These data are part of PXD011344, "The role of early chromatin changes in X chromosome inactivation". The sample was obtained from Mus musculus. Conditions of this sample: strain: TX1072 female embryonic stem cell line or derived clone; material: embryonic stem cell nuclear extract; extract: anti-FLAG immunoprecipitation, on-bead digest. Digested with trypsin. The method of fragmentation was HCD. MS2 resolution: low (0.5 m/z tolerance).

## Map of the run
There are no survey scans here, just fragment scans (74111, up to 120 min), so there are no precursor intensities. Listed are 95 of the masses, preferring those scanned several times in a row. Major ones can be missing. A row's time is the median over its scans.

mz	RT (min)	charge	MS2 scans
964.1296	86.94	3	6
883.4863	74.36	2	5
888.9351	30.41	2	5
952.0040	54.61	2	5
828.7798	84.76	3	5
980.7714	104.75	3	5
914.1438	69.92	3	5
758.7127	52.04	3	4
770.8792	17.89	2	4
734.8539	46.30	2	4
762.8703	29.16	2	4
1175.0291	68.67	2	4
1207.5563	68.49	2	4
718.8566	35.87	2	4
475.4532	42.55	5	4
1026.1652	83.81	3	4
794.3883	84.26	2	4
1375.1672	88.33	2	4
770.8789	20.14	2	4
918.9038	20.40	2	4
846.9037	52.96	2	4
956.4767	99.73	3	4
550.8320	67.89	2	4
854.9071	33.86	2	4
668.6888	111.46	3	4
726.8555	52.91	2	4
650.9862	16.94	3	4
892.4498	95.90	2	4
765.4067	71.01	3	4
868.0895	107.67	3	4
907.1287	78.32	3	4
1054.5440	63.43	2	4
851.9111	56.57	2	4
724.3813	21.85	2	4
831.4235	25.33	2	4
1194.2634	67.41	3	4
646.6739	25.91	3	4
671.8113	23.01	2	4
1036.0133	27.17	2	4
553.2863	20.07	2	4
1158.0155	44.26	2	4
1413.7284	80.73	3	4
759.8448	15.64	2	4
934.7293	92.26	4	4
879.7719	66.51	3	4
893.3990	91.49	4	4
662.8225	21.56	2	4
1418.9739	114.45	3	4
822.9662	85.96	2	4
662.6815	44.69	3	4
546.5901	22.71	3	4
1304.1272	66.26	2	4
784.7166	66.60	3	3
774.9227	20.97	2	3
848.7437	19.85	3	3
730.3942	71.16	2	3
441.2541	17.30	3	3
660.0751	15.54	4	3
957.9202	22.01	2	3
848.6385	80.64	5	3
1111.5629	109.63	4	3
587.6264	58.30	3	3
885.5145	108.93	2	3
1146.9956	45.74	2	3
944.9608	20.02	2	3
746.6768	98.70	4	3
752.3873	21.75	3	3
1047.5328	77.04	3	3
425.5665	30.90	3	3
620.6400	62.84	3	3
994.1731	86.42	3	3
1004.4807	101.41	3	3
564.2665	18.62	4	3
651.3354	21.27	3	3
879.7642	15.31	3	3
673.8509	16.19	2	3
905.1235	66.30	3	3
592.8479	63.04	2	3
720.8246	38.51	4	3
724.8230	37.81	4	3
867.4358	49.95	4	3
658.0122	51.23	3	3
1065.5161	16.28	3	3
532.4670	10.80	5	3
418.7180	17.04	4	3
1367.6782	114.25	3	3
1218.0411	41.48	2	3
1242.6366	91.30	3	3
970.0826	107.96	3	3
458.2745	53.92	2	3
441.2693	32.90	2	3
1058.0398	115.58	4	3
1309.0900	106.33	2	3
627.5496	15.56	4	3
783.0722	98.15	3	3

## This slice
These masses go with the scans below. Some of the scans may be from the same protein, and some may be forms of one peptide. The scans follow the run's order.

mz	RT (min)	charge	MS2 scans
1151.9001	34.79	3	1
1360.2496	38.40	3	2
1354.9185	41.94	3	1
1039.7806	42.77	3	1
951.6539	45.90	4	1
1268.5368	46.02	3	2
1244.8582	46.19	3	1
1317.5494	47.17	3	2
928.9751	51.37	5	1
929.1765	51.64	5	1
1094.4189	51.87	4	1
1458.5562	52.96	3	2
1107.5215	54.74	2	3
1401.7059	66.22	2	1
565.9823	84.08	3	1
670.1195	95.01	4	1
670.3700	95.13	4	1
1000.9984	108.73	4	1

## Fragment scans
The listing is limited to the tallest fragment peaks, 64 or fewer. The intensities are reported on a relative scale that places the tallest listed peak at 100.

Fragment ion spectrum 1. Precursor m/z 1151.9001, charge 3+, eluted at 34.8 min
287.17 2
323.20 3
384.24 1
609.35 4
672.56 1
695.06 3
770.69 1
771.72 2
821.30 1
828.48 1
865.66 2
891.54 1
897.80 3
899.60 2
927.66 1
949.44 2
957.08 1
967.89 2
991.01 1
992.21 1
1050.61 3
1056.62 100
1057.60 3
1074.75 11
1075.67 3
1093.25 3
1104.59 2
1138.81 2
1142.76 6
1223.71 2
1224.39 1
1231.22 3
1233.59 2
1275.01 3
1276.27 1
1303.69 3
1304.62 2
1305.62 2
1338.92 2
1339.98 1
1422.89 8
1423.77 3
Best match: TGQPPQPAQSGQQPPRPPASPDEPSVAASSVGSSR picked at isotope +1 (0.90)
Protein: Microtubule cross-linking factor 2 (Mtcl2, E1U8D0)
Interpreted peaks:
mz,ion
1056.62,y32+++
1074.75,y22++
609.35,b6
1275.01,y26++
1231.22,y25++
1305.62,b13
1104.59,y12
1138.81,y23++

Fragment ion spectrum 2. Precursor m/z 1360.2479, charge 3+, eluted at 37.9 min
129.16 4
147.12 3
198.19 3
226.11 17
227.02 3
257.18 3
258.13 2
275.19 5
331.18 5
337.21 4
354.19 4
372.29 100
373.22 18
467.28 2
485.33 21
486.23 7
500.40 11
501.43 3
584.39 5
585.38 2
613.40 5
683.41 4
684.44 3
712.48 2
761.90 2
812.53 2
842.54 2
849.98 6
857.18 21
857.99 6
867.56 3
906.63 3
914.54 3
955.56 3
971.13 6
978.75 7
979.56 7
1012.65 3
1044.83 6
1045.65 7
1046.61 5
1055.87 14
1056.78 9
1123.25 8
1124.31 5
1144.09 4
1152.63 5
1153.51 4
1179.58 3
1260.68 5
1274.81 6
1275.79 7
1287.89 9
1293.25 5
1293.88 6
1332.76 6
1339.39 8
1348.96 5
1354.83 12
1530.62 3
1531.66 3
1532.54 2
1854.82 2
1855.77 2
Best match: KM(ox)APPPKEVEEDSEDEEMSEDEDDSSGEEEVVIPQK (0.55) / KMAPPPKEVEEDSEDEEM(ox)SEDEDDSSGEEEVVIPQK (0.35)
Protein: Nucleolin (Ncl, P09405)
Interpreted peaks (first sequence):
mz,ion
372.29,y3
485.33,y4
373.22,y3 M+1
1123.25,b10
486.23,y4 M+1
1274.81,b22++
1152.63,b20++
275.19,y2
1124.31,b10 M+1
584.39,y5
129.16,y1-H2O
354.19,y3-H2O
683.41,y6
1531.66,y14
914.54,b16++
147.12,y1
257.18,y2-H2O
812.53,y7
585.38,y5 M+1
467.28,y4-H2O
1532.54,y14 M+1

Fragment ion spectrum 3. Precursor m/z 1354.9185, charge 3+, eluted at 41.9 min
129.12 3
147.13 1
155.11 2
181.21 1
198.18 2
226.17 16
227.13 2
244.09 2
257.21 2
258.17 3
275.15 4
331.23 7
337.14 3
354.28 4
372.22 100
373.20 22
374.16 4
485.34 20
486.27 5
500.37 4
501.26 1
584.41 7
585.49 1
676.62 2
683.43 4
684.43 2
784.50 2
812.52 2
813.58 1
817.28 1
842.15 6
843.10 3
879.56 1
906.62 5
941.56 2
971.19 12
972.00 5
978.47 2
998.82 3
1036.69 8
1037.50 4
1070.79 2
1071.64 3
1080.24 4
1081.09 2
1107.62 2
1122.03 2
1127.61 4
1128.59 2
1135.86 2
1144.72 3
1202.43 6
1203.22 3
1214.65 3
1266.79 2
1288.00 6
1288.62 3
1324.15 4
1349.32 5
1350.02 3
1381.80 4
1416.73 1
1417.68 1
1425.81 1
Best match: KMAPPPKEVEEDSEDEEMSEDEDDSSGEEEVVIPQK (0.99)
Protein: Nucleolin (Ncl, P09405)
Interpreted peaks:
mz,ion
372.22,y3
373.20,y3 M+1
485.34,y4
971.19,b17++
1036.69,b18++
584.41,y5
331.23,b3
842.15,b15++
906.62,b16++
486.27,y4 M+1
1127.61,y10
275.15,y2
683.43,y6
1324.15,b23++
354.28,y3-H2O
1381.80,b24++
1144.72,b20++
129.12,y1-H2O
258.17,y2-NH3
1214.65,y11
978.47,b9
941.56,y8
1128.59,y10 M+1
812.52,y7
257.21,y2-H2O
1107.62,b10
684.43,y6 M+1
1416.73,y13
585.49,y5 M+1
1417.68,y13 M+1
147.13,y1
813.58,y7 M+1

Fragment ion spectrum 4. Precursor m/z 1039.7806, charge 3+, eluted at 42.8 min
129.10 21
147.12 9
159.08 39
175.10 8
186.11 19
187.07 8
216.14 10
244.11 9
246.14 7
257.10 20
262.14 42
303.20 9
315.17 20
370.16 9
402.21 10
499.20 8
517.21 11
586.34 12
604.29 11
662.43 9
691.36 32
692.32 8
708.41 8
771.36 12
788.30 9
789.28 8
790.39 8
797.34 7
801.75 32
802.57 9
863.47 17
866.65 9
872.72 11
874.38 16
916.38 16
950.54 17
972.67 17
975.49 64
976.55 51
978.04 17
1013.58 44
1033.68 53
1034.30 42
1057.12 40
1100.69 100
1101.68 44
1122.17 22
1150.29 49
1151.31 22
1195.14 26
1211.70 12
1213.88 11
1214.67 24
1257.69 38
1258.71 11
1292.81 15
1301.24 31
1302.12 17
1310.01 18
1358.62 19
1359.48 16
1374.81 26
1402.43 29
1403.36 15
Best match: AGWSDSSQVSSPERDSETFNSGDSGLGDSR (0.99)
Protein: Caprin-2 (Caprin2, Q05A80)
Interpreted peaks:
mz,ion
1100.69,y21++
1033.68,prec-H2O+++
1150.29,y22++
1013.58,y19++
262.14,y2
1057.12,y20++
159.08,imm. W
1257.69,y24++ or b24++
691.36,y7
1301.24,y25++
1402.43,y27++
129.10,b2
315.17,b3
1358.62,y26++
950.54,y10
863.47,y9
586.34,y6-H2O or b6-H2O
1211.70,y12
604.29,y6 or b6
517.21,b5
1213.88,b23++ or y23++
402.21,b4
244.11,y2-H2O
788.30,y8-H2O
175.10,y1
499.20,b5-H2O
692.32,y7 M+1

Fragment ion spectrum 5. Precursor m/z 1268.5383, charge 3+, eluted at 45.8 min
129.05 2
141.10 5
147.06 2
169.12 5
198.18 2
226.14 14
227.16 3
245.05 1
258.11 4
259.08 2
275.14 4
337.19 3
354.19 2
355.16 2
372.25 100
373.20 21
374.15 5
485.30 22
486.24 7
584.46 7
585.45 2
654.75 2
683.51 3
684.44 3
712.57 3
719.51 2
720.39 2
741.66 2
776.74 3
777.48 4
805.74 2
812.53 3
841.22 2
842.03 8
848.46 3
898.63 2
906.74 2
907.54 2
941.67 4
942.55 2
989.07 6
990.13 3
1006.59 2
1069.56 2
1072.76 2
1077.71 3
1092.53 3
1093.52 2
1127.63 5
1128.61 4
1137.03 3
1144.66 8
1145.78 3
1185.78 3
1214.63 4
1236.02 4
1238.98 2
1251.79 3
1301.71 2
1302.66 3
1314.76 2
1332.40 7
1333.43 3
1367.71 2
Relative to scan 3, this peptide measures about 259.14 Da lighter. The peaks in common include scan 3's y2, y3, y4, y5, y6, y7, y10 and y11. Moved by the same mass: that scan's b9 to 719.51 (b7 here), b10 to 848.46 (b8 here).
Best match: APPPKEVEEDSEDEEMSEDEDDSSGEEEVVIPQK (0.99)
Protein: Nucleolin (Ncl, P09405)
Interpreted peaks:
mz,ion
372.25,y3
485.30,y4
373.20,y3 M+1
486.24,y4 M+1
584.46,y5
169.12,b2
1127.63,y10
141.10,a2
275.14,y2
1128.61,y10 M+1
1214.63,y11
1137.03,b20++
1092.53,b10
683.51,y6
812.53,y7
848.46,b8
1301.71,y12
354.19,y3-H2O
585.45,y5 M+1
1093.52,b10 M+1
719.51,b7

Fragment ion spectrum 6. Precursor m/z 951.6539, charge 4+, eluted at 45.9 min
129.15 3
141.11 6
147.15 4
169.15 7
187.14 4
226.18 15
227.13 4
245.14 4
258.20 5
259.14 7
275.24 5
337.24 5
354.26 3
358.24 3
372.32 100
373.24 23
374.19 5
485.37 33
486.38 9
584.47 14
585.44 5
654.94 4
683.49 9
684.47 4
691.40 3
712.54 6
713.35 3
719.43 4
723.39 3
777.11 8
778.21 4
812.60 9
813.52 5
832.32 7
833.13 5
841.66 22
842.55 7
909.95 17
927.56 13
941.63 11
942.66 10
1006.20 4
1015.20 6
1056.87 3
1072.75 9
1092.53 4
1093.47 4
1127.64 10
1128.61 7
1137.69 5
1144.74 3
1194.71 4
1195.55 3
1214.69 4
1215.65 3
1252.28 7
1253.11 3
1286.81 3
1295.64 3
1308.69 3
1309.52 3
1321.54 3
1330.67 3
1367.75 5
The same neutral mass as scan 5, in a different charge state and at about the same time. Shared peaks include scan 5's y2, y3, y4, y5, y6, y7, y10 and y11.
Best match: APPPKEVEEDSEDEEMSEDEDDSSGEEEVVIPQK (0.99)
Protein: Nucleolin (Ncl, P09405)
Interpreted peaks:
mz,ion
372.32,y3
485.37,y4
373.24,y3 M+1
841.66,b15++
584.47,y5
941.63,y8
1127.64,y10
486.38,y4 M+1
683.49,y6
1072.75,b19++
812.60,y7
777.11,b14++
1128.61,y10 M+1
169.15,b2
1252.28,b22++
1015.20,b18++
712.54,b13++
141.11,a2
813.52,y7 M+1
1367.75,b25++
258.20,y2-NH3
585.44,y5 M+1
275.24,y2
684.47,y6 M+1
654.94,b12++
1194.71,b21++
1092.53,b10
147.15,y1
1214.69,y11
719.43,b7
129.15,y1-H2O
1295.64,b23++
354.26,y3-H2O
1215.65,y11 M+1
1308.69,b12

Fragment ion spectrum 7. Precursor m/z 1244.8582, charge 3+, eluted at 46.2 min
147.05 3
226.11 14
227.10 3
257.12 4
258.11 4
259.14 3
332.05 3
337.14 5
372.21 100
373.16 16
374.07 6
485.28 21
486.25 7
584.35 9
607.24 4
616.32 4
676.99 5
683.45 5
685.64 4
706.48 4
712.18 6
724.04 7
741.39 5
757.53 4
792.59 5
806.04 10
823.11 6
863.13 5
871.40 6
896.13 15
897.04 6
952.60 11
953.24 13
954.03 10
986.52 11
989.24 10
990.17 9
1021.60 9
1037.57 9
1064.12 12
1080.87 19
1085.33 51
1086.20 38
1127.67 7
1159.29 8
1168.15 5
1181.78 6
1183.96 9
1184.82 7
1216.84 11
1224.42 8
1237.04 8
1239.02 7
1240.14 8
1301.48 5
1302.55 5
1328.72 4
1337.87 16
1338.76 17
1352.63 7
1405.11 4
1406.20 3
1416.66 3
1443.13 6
Relative to scan 6, the neutral mass is about 71.03 Da lighter. The peaks in common include that scan's y1, y3, y4, y5, y6 and y10. Moved by the same mass, divided by the ion's charge: that scan's b10 to 1021.60 (b9 here), b13++ to 676.99 (b12++ here), b14++ to 741.39 (b13++ here), b15++ to 806.04 (b14++ here), b21++ to 1159.29 (b20++ here).
Best match: PPPKEVEEDSEDEEMSEDEDDSSGEEEVVIPQK (0.90)
Protein: Nucleolin (Ncl, P09405)
Interpreted peaks:
mz,ion
372.21,y3
485.28,y4
373.16,y3 M+1
953.24,y17++
1216.84,b21++
806.04,b14++
584.35,y5
1021.60,b9
1159.29,b20++
1239.02,prec-H2O+++
486.25,y4 M+1
1127.67,y10
1352.63,b12
871.40,b15++
741.39,b13++
683.45,y6
1301.48,y12
1302.55,y12 M+1
676.99,b12++
258.11,y2-NH3
1405.11,y25-H2O++
257.12,y2-H2O
147.05,y1
1416.66,y13

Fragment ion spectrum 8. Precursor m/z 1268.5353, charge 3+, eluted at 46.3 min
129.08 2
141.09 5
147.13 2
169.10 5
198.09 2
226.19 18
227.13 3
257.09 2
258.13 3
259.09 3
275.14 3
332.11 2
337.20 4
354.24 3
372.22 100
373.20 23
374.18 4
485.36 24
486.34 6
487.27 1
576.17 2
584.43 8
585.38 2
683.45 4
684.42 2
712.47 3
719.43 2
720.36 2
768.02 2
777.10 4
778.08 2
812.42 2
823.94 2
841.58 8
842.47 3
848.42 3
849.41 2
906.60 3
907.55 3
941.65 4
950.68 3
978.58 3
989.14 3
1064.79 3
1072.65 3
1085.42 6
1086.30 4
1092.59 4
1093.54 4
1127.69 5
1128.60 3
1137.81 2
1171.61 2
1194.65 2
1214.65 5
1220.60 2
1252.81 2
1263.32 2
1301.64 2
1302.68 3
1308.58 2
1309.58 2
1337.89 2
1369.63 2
The same neutral mass as scan 6, at another charge and at about the same time. Recurring here: that scan's y3, y4, y5, y6, y7, y8, y10 and y11.
Best match: APPPKEVEEDSEDEEMSEDEDDSSGEEEVVIPQK (0.99)
Protein: Nucleolin (Ncl, P09405)
Interpreted peaks:
mz,ion
372.22,y3
485.36,y4
373.20,y3 M+1
841.58,b15++
584.43,y5
486.34,y4 M+1
141.09,a2
169.10,b2
1127.69,y10
1214.65,y11
941.65,y8
1092.59,b10
683.45,y6
1072.65,b19++
712.47,b13++
1128.60,y10 M+1
275.14,y2
258.13,y2-NH3
354.24,y3-H2O
848.42,b8
719.43,b7
1309.58,b12 M+1
1308.58,b12
812.42,y7
585.38,y5 M+1
147.13,y1
1301.64,y12
684.42,y6 M+1

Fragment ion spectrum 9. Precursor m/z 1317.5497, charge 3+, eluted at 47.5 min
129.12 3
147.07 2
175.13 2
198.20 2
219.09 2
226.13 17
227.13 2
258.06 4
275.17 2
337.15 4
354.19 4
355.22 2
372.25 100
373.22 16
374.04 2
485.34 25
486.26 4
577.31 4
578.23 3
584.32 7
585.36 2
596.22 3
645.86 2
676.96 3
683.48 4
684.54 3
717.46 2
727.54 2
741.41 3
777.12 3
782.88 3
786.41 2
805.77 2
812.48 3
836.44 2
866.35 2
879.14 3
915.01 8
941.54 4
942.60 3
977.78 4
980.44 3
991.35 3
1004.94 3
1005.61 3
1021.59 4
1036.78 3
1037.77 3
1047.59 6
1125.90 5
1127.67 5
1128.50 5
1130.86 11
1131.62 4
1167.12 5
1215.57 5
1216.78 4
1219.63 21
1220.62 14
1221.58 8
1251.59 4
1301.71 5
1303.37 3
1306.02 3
Relative to scan 3, this peptide measures about 112.11 Da lighter. The peaks in common include scan 3's y2, y3, y4, y5, y6, y7, y8 and y10. Moved by the same mass, divided by the ion's charge: that scan's b3 to 219.09 (b2 here), b17++ to 915.01 (b16++ here), b18++ to 980.44 (b17++ here).
Best match: M(ox)APPPKEVEEDSEDEEMSEDEDDSSGEEEVVIPQK (0.90)
Protein: Nucleolin (Ncl, P09405)
Interpreted peaks:
mz,ion
372.25,y3
485.34,y4
373.22,y3 M+1
915.01,b16++
584.32,y5
1301.71,y12
1127.67,y10
486.26,y4 M+1
941.54,y8
354.19,y3-H2O
683.48,y6
812.48,y7
980.44,b17++
129.12,y1-H2O
275.17,y2
147.07,y1
219.09,b2
585.36,y5 M+1

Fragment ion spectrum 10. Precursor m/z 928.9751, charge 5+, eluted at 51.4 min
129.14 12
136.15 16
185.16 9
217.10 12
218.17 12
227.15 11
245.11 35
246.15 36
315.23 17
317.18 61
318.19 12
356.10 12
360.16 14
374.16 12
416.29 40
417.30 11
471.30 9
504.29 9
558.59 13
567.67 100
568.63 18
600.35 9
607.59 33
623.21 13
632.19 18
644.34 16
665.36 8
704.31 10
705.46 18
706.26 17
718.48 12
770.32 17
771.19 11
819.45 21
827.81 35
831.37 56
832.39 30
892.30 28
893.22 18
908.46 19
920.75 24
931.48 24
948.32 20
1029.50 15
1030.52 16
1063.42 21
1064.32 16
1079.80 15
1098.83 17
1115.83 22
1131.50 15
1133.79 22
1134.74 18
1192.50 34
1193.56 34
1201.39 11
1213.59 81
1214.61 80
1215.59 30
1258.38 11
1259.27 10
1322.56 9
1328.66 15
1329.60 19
Best match: KEDSDEDEDEEDEDDSDEDEDDEEEDEFEPPIVKGVKPAK (0.90)
Protein: Nucleolin (Ncl, P09405)
Interpreted peaks:
mz,ion
567.67,y11++
827.81,y15++
1192.50,b10
892.30,y16++
920.75,y24+++
1133.79,y11
1115.83,y11-H2O
819.45,b7
1063.42,b9
948.32,b8
632.19,y12++
1134.74,y11 M+1
705.46,y13++
315.23,y3
1064.32,b9 M+1
129.14,y1-H2O
218.17,y2
1258.38,y22++
704.31,b6
1322.56,y23++

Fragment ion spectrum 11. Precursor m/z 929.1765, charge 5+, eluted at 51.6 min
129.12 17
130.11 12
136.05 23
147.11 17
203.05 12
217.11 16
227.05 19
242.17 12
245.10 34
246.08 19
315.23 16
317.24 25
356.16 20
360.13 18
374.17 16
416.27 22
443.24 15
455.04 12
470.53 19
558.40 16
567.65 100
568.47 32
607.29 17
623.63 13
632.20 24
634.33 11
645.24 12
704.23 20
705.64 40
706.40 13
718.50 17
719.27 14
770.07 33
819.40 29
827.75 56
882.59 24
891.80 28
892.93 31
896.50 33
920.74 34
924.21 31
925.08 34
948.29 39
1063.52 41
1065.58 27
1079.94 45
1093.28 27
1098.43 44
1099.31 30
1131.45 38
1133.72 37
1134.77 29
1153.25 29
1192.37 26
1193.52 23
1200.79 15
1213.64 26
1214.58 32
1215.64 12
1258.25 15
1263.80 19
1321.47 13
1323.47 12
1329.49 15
Best match: KEDSDEDEDEEDEDDSDEDEDDEEEDEFEPPIVKGVKPAK picked at isotope +1 (0.99)
Protein: Nucleolin (Ncl, P09405)
Interpreted peaks:
mz,ion
567.65,y11++
827.75,y15++
1063.52,b9
705.64,y13++
948.29,b8
1133.72,y11
920.74,y24+++
770.07,y14++
819.40,b7
1134.77,y11 M+1
1192.37,b10
632.20,y12++
1193.52,b10 M+1
704.23,b6
356.16,b3-NH3
470.53,y9++
129.12,y1-H2O
147.11,y1
315.23,y3
1200.79,y21++
1258.25,y22++
443.24,y4
1321.47,b11

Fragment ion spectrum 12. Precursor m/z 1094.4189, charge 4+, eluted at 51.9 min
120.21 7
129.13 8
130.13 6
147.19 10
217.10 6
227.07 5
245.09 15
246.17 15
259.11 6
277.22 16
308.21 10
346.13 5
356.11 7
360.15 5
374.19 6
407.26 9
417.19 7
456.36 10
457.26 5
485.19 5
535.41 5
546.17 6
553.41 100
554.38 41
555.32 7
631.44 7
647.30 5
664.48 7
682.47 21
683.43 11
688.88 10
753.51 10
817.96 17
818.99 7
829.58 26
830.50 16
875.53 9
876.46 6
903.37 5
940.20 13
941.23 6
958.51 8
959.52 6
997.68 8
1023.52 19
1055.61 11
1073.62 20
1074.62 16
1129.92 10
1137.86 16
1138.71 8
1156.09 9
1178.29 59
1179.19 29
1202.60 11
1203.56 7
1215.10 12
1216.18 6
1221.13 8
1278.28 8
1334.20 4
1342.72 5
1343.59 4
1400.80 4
Best match: NAKKEDSDEDEDEEDEDDSDEDEDDEEEDEFEPPIVK picked at isotope +1 (0.85)
Protein: Nucleolin (Ncl, P09405)
Interpreted peaks:
mz,ion
553.41,y5
554.38,y5 M+1
829.58,y7
682.47,y6
1073.62,y9
817.96,b14++
277.22,y5++ or b5-H2O++
830.50,y7 M+1
1074.62,y9 M+1
246.17,y2
940.20,b16++
1055.61,y9-H2O
1202.60,y10
683.43,y6 M+1
688.88,b12++
753.51,b13++
147.19,y1
456.36,y4
875.53,b15++
1156.09,b20++
958.51,y8
1278.28,b22++
129.13,y1-H2O
631.44,b11++
664.48,y6-H2O
1203.56,y10 M+1
120.21,imm. F
959.52,y8 M+1
1342.72,b23++
535.41,y5-H2O

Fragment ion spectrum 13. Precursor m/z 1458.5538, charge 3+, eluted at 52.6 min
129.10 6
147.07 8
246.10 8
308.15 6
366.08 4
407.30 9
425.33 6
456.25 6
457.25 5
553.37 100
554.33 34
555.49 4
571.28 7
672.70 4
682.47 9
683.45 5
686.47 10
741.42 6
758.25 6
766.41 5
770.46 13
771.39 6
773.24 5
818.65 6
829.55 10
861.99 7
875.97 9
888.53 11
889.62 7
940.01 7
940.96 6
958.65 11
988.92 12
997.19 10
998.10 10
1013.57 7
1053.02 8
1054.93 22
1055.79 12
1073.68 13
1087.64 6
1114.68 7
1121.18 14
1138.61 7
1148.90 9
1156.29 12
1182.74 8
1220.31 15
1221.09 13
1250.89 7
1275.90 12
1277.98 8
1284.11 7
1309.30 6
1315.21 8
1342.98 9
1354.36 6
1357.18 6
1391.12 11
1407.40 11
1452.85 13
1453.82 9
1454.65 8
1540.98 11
Best match: NAKKEDSDEDEDEEDEDDSDEDEDDEEEDEFEPPIVK (0.99)
Protein: Nucleolin (Ncl, P09405)
Interpreted peaks:
mz,ion
553.37,y5 or b5-H2O
1054.93,b18++
1220.31,b21++
1073.68,y9
1452.85,prec-H2O+++
1156.29,b20++
888.53,b8
958.65,y8
1391.12,b24-H2O++ or y35-H2O+++
686.47,b6
829.55,y7
682.47,y6
1277.98,b22++
147.07,y1
940.01,b16++
889.62,b8 M+1
571.28,b5
425.33,b4-NH3
1354.36,y34+++
683.45,y6 M+1

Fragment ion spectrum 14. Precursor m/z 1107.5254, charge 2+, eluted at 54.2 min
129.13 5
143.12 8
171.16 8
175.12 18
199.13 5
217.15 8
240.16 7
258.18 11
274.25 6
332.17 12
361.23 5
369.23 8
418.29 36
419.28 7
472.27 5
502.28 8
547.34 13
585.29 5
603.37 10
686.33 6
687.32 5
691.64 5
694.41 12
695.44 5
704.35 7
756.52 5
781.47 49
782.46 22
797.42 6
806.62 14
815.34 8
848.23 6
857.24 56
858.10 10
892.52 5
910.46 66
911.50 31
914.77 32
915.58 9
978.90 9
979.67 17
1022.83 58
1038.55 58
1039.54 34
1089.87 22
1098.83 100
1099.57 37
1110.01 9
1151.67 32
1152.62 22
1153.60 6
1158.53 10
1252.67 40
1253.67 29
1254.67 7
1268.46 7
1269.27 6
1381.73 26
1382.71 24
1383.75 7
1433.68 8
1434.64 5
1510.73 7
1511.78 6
Best match: GLSEDTTEETLKESFEGSVR (0.99)
Protein: Nucleolin (Ncl, P09405)
Interpreted peaks:
mz,ion
1098.83,prec-H2O++
910.46,y8
1038.55,y9
1022.83,y18++
857.24,y15++
781.47,y7
1252.67,y11
418.29,y4
1039.54,y9 M+1
1151.67,y10
914.77,y16++
911.50,y8 M+1
1253.67,y11 M+1
1381.73,y12
1382.71,y12 M+1
1152.62,y10 M+1
782.46,y7 M+1
175.12,y1
806.62,y14++
547.34,y5
694.41,y6
258.18,b3
603.37,b6
1158.53,b11-H2O
978.90,y17++
815.34,b8-H2O
143.12,a2
1433.68,b13
171.16,b2
369.23,b4-H2O
502.28,b5
419.28,y4 M+1
240.16,b3-H2O
1510.73,y13
704.35,b7
686.33,b7-H2O
797.42,y14-H2O++
274.25,y2
1511.78,y13 M+1
585.29,b6-H2O
691.64,y12++
892.52,y8-H2O
695.44,y6 M+1
1434.64,b13 M+1
361.23,y3

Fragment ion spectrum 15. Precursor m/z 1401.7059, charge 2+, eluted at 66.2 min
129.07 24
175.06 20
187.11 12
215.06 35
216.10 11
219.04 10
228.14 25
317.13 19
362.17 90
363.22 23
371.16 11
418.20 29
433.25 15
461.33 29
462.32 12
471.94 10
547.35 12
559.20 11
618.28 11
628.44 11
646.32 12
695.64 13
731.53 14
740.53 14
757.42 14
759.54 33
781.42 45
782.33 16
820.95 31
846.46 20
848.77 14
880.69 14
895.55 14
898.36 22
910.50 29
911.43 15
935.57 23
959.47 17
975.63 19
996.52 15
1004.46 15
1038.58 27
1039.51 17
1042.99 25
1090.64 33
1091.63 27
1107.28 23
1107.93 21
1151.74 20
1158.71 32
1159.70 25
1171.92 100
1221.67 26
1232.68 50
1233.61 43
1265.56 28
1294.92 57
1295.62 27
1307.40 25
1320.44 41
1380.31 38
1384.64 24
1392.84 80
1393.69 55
Compared with scan 14, the neutral mass is about 588.36 Da heavier. Recurring here: scan 14's y1, y4, y5, y7, y8, y9 and y10. Shifted by that mass: scan 14's b2 to 759.54 (b7 here), b3 to 846.46 (b8 here), b5 to 1090.64 (b10 here).
Best match: TLFVKGLSEDTTEETLKESFEGSVR (0.99)
Protein: Nucleolin (Ncl, P09405)
Interpreted peaks:
mz,ion
1171.92,y21++
362.17,b3
1392.84,prec-H2O++
1294.92,y23++
781.42,y7
215.06,b2
759.54,b7
1090.64,b10
910.50,y8
418.20,y4
461.33,b4
1038.58,y9
1091.63,b10 M+1
363.22,b3 M+1
1151.74,y10
175.06,y1
846.46,b8
975.63,b9
1039.51,y9 M+1
782.33,y7 M+1
433.25,a4
911.43,y8 M+1
731.53,a7
187.11,a2
547.35,y5
646.32,b6
628.44,b6-H2O

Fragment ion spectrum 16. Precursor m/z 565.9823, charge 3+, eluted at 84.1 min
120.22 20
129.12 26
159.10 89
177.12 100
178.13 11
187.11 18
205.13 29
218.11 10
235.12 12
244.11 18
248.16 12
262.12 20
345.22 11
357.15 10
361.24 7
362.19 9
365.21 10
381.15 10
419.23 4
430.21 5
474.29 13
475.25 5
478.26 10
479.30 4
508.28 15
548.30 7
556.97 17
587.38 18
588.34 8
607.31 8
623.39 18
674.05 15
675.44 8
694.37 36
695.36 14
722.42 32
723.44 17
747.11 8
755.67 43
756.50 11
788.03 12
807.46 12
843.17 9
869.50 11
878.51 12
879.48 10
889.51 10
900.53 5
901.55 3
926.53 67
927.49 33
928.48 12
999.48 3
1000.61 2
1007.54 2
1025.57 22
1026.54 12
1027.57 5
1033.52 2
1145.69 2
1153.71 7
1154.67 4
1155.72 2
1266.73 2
Best match: SVNELKFAISELFAK (0.99)
Protein: Nucleolin (Ncl, P09405)
Interpreted peaks:
mz,ion
159.10,a2
755.67,y13++
694.37,y6
129.12,y1-H2O
1025.57,y9
120.22,imm. F
187.11,b2
695.36,y6 M+1
1026.54,y9 M+1
878.51,y8
807.46,y7
365.21,y3
478.26,y4
889.51,b8
218.11,y2
607.31,y5
1153.71,y10
430.21,b4
479.30,y4 M+1
1154.67,y10 M+1
1007.54,y9-H2O
1266.73,y11

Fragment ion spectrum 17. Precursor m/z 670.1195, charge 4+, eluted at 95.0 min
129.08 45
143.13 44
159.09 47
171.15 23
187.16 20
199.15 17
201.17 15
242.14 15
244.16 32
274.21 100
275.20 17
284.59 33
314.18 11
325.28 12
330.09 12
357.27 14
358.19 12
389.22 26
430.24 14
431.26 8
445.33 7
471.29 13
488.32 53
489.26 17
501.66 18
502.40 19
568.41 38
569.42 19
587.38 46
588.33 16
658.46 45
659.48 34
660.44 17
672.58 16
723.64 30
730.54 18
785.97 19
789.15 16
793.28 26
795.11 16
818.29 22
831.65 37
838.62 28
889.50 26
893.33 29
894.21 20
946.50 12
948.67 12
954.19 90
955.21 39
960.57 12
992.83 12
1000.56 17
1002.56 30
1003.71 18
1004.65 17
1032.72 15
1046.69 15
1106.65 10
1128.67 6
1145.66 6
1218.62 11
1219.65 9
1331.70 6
Compared with scan 16, this peptide measures about 981.52 Da heavier. Recurring here: that scan's b2, b4 and b8.
Best match: SVNELKFAISELFAKNDLAVVDVR (0.99)
Protein: Nucleolin (Ncl, P09405)
Interpreted peaks:
mz,ion
274.21,y2
954.19,b17++
488.32,y4
159.09,a2
587.38,y5
658.46,y6
1002.56,b9
838.62,y15++
389.22,y3
793.28,y21+++
889.50,b8
187.16,b2
785.97,y14-H2O++
1003.71,b9 M+1
730.54,y13++
489.26,y4 M+1
1000.56,y9
795.11,y14++
588.33,y5 M+1
430.24,b4
471.29,y4-NH3
1218.62,b11
1219.65,b11 M+1
445.33,b8++
1128.67,y10
1331.70,b12

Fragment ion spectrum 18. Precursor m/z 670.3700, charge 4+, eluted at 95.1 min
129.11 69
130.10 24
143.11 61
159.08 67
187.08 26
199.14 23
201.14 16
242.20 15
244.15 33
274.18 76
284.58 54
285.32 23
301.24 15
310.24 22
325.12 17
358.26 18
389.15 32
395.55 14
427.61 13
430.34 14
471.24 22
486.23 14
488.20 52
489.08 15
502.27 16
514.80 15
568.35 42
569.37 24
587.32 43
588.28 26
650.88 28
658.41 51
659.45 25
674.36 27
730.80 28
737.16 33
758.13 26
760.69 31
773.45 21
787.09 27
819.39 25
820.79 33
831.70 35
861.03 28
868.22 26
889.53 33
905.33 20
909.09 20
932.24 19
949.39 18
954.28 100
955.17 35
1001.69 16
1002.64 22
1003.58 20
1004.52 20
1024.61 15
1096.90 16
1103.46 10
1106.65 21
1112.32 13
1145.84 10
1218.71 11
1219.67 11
Relative to scan 17, the neutral mass is about 1.00 Da heavier. Recurring here: that scan's b8, b11, b17++, y2, y3, y4, y5 and y6.
Best match: SVNELKFAISELFAKN(deam)DLAVVDVR (0.50) / SVNELKFAISELFAKNDLAVVDVR picked at isotope +1 (0.40)
Protein: Nucleolin (Ncl, P09405)
Interpreted peaks (first sequence):
mz,ion
954.28,b17++
274.18,y2
159.08,a2
488.20,y4
658.41,y6
587.32,y5
831.70,y22+++
889.53,b8
389.15,y3
730.80,y13++ or b13-H2O++
674.36,y12++
187.08,b2
659.45,y6 M+1
471.24,y4-NH3
502.27,b9++
489.08,y4 M+1
301.24,b3
1218.71,b11
1145.84,b21++

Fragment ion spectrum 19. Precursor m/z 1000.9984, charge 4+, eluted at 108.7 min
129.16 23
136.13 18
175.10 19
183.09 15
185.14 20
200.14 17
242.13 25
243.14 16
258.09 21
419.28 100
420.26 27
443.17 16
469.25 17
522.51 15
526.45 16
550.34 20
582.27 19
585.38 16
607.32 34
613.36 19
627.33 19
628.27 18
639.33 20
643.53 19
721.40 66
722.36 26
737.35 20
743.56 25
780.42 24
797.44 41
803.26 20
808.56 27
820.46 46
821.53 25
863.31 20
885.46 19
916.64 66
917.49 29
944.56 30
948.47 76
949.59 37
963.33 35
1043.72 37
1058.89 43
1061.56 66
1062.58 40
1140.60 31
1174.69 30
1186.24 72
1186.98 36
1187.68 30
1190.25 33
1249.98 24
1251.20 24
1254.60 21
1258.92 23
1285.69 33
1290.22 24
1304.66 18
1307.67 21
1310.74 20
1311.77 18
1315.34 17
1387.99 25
Best match: LAGGNDVGIFVSGVQAGSPADGQGIQEGDEILQVNGMPFR picked at isotope +1 (0.85)
Protein: Tight junction protein ZO-3 (Tjp3, Q9QXY1)
Interpreted peaks:
mz,ion
419.28,y3
948.47,y8
1186.24,y22++
1061.56,y9
721.40,y6
820.46,y7
797.44,b9
1062.58,y9 M+1
949.59,y8 M+1
1043.72,b11 or y9-H2O
607.32,y5
1174.69,y10
1187.68,b13
944.56,b10
420.26,y3 M+1
722.36,y6 M+1
242.13,b3
821.53,y7 M+1
743.56,b16++
780.42,b9-NH3
550.34,y4
185.14,b2
627.33,b7
175.10,y1
522.51,b11++ or y9-H2O++

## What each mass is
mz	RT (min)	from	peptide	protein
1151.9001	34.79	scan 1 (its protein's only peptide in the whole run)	TGQPPQPAQSGQQPPRPPASPDEPSVAASSVGSSR picked at isotope +1	Mtcl2 (rests on one peptide)
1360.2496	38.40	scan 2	KM(ox)APPPKEVEEDSEDEEMSEDEDDSSGEEEVVIPQK (site uncertain)	Ncl
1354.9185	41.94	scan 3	KMAPPPKEVEEDSEDEEMSEDEDDSSGEEEVVIPQK	Ncl
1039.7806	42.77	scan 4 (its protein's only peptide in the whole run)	AGWSDSSQVSSPERDSETFNSGDSGLGDSR	Caprin2 (rests on one peptide)
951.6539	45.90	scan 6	APPPKEVEEDSEDEEMSEDEDDSSGEEEVVIPQK	Ncl
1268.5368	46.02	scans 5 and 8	APPPKEVEEDSEDEEMSEDEDDSSGEEEVVIPQK	Ncl
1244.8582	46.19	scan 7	PPPKEVEEDSEDEEMSEDEDDSSGEEEVVIPQK	Ncl
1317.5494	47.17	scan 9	M(ox)APPPKEVEEDSEDEEMSEDEDDSSGEEEVVIPQK	Ncl
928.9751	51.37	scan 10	KEDSDEDEDEEDEDDSDEDEDDEEEDEFEPPIVKGVKPAK	Ncl
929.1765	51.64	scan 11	KEDSDEDEDEEDEDDSDEDEDDEEEDEFEPPIVKGVKPAK picked at isotope +1	Ncl
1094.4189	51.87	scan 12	NAKKEDSDEDEDEEDEDDSDEDEDDEEEDEFEPPIVK picked at isotope +1	Ncl
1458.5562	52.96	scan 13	NAKKEDSDEDEDEEDEDDSDEDEDDEEEDEFEPPIVK	Ncl
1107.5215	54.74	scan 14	GLSEDTTEETLKESFEGSVR	Ncl
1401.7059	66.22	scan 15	TLFVKGLSEDTTEETLKESFEGSVR	Ncl
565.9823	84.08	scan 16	SVNELKFAISELFAK	Ncl
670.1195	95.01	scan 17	SVNELKFAISELFAKNDLAVVDVR	Ncl
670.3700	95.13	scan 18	SVNELKFAISELFAKN(deam)DLAVVDVR (uncertain)	Ncl
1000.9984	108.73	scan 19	LAGGNDVGIFVSGVQAGSPADGQGIQEGDEILQVNGMPFR picked at isotope +1	Tjp3

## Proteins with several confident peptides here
- Scans 2, 3, 5, 6, 7, 8, 9, 10, 11, 12, 13, 14, 15, 16, 17 and 18: 10 peptides of Nucleolin (Ncl, P09405). These scans cover residues 16-51, 139-181, 321-344 and 570-594 of its 707 residues.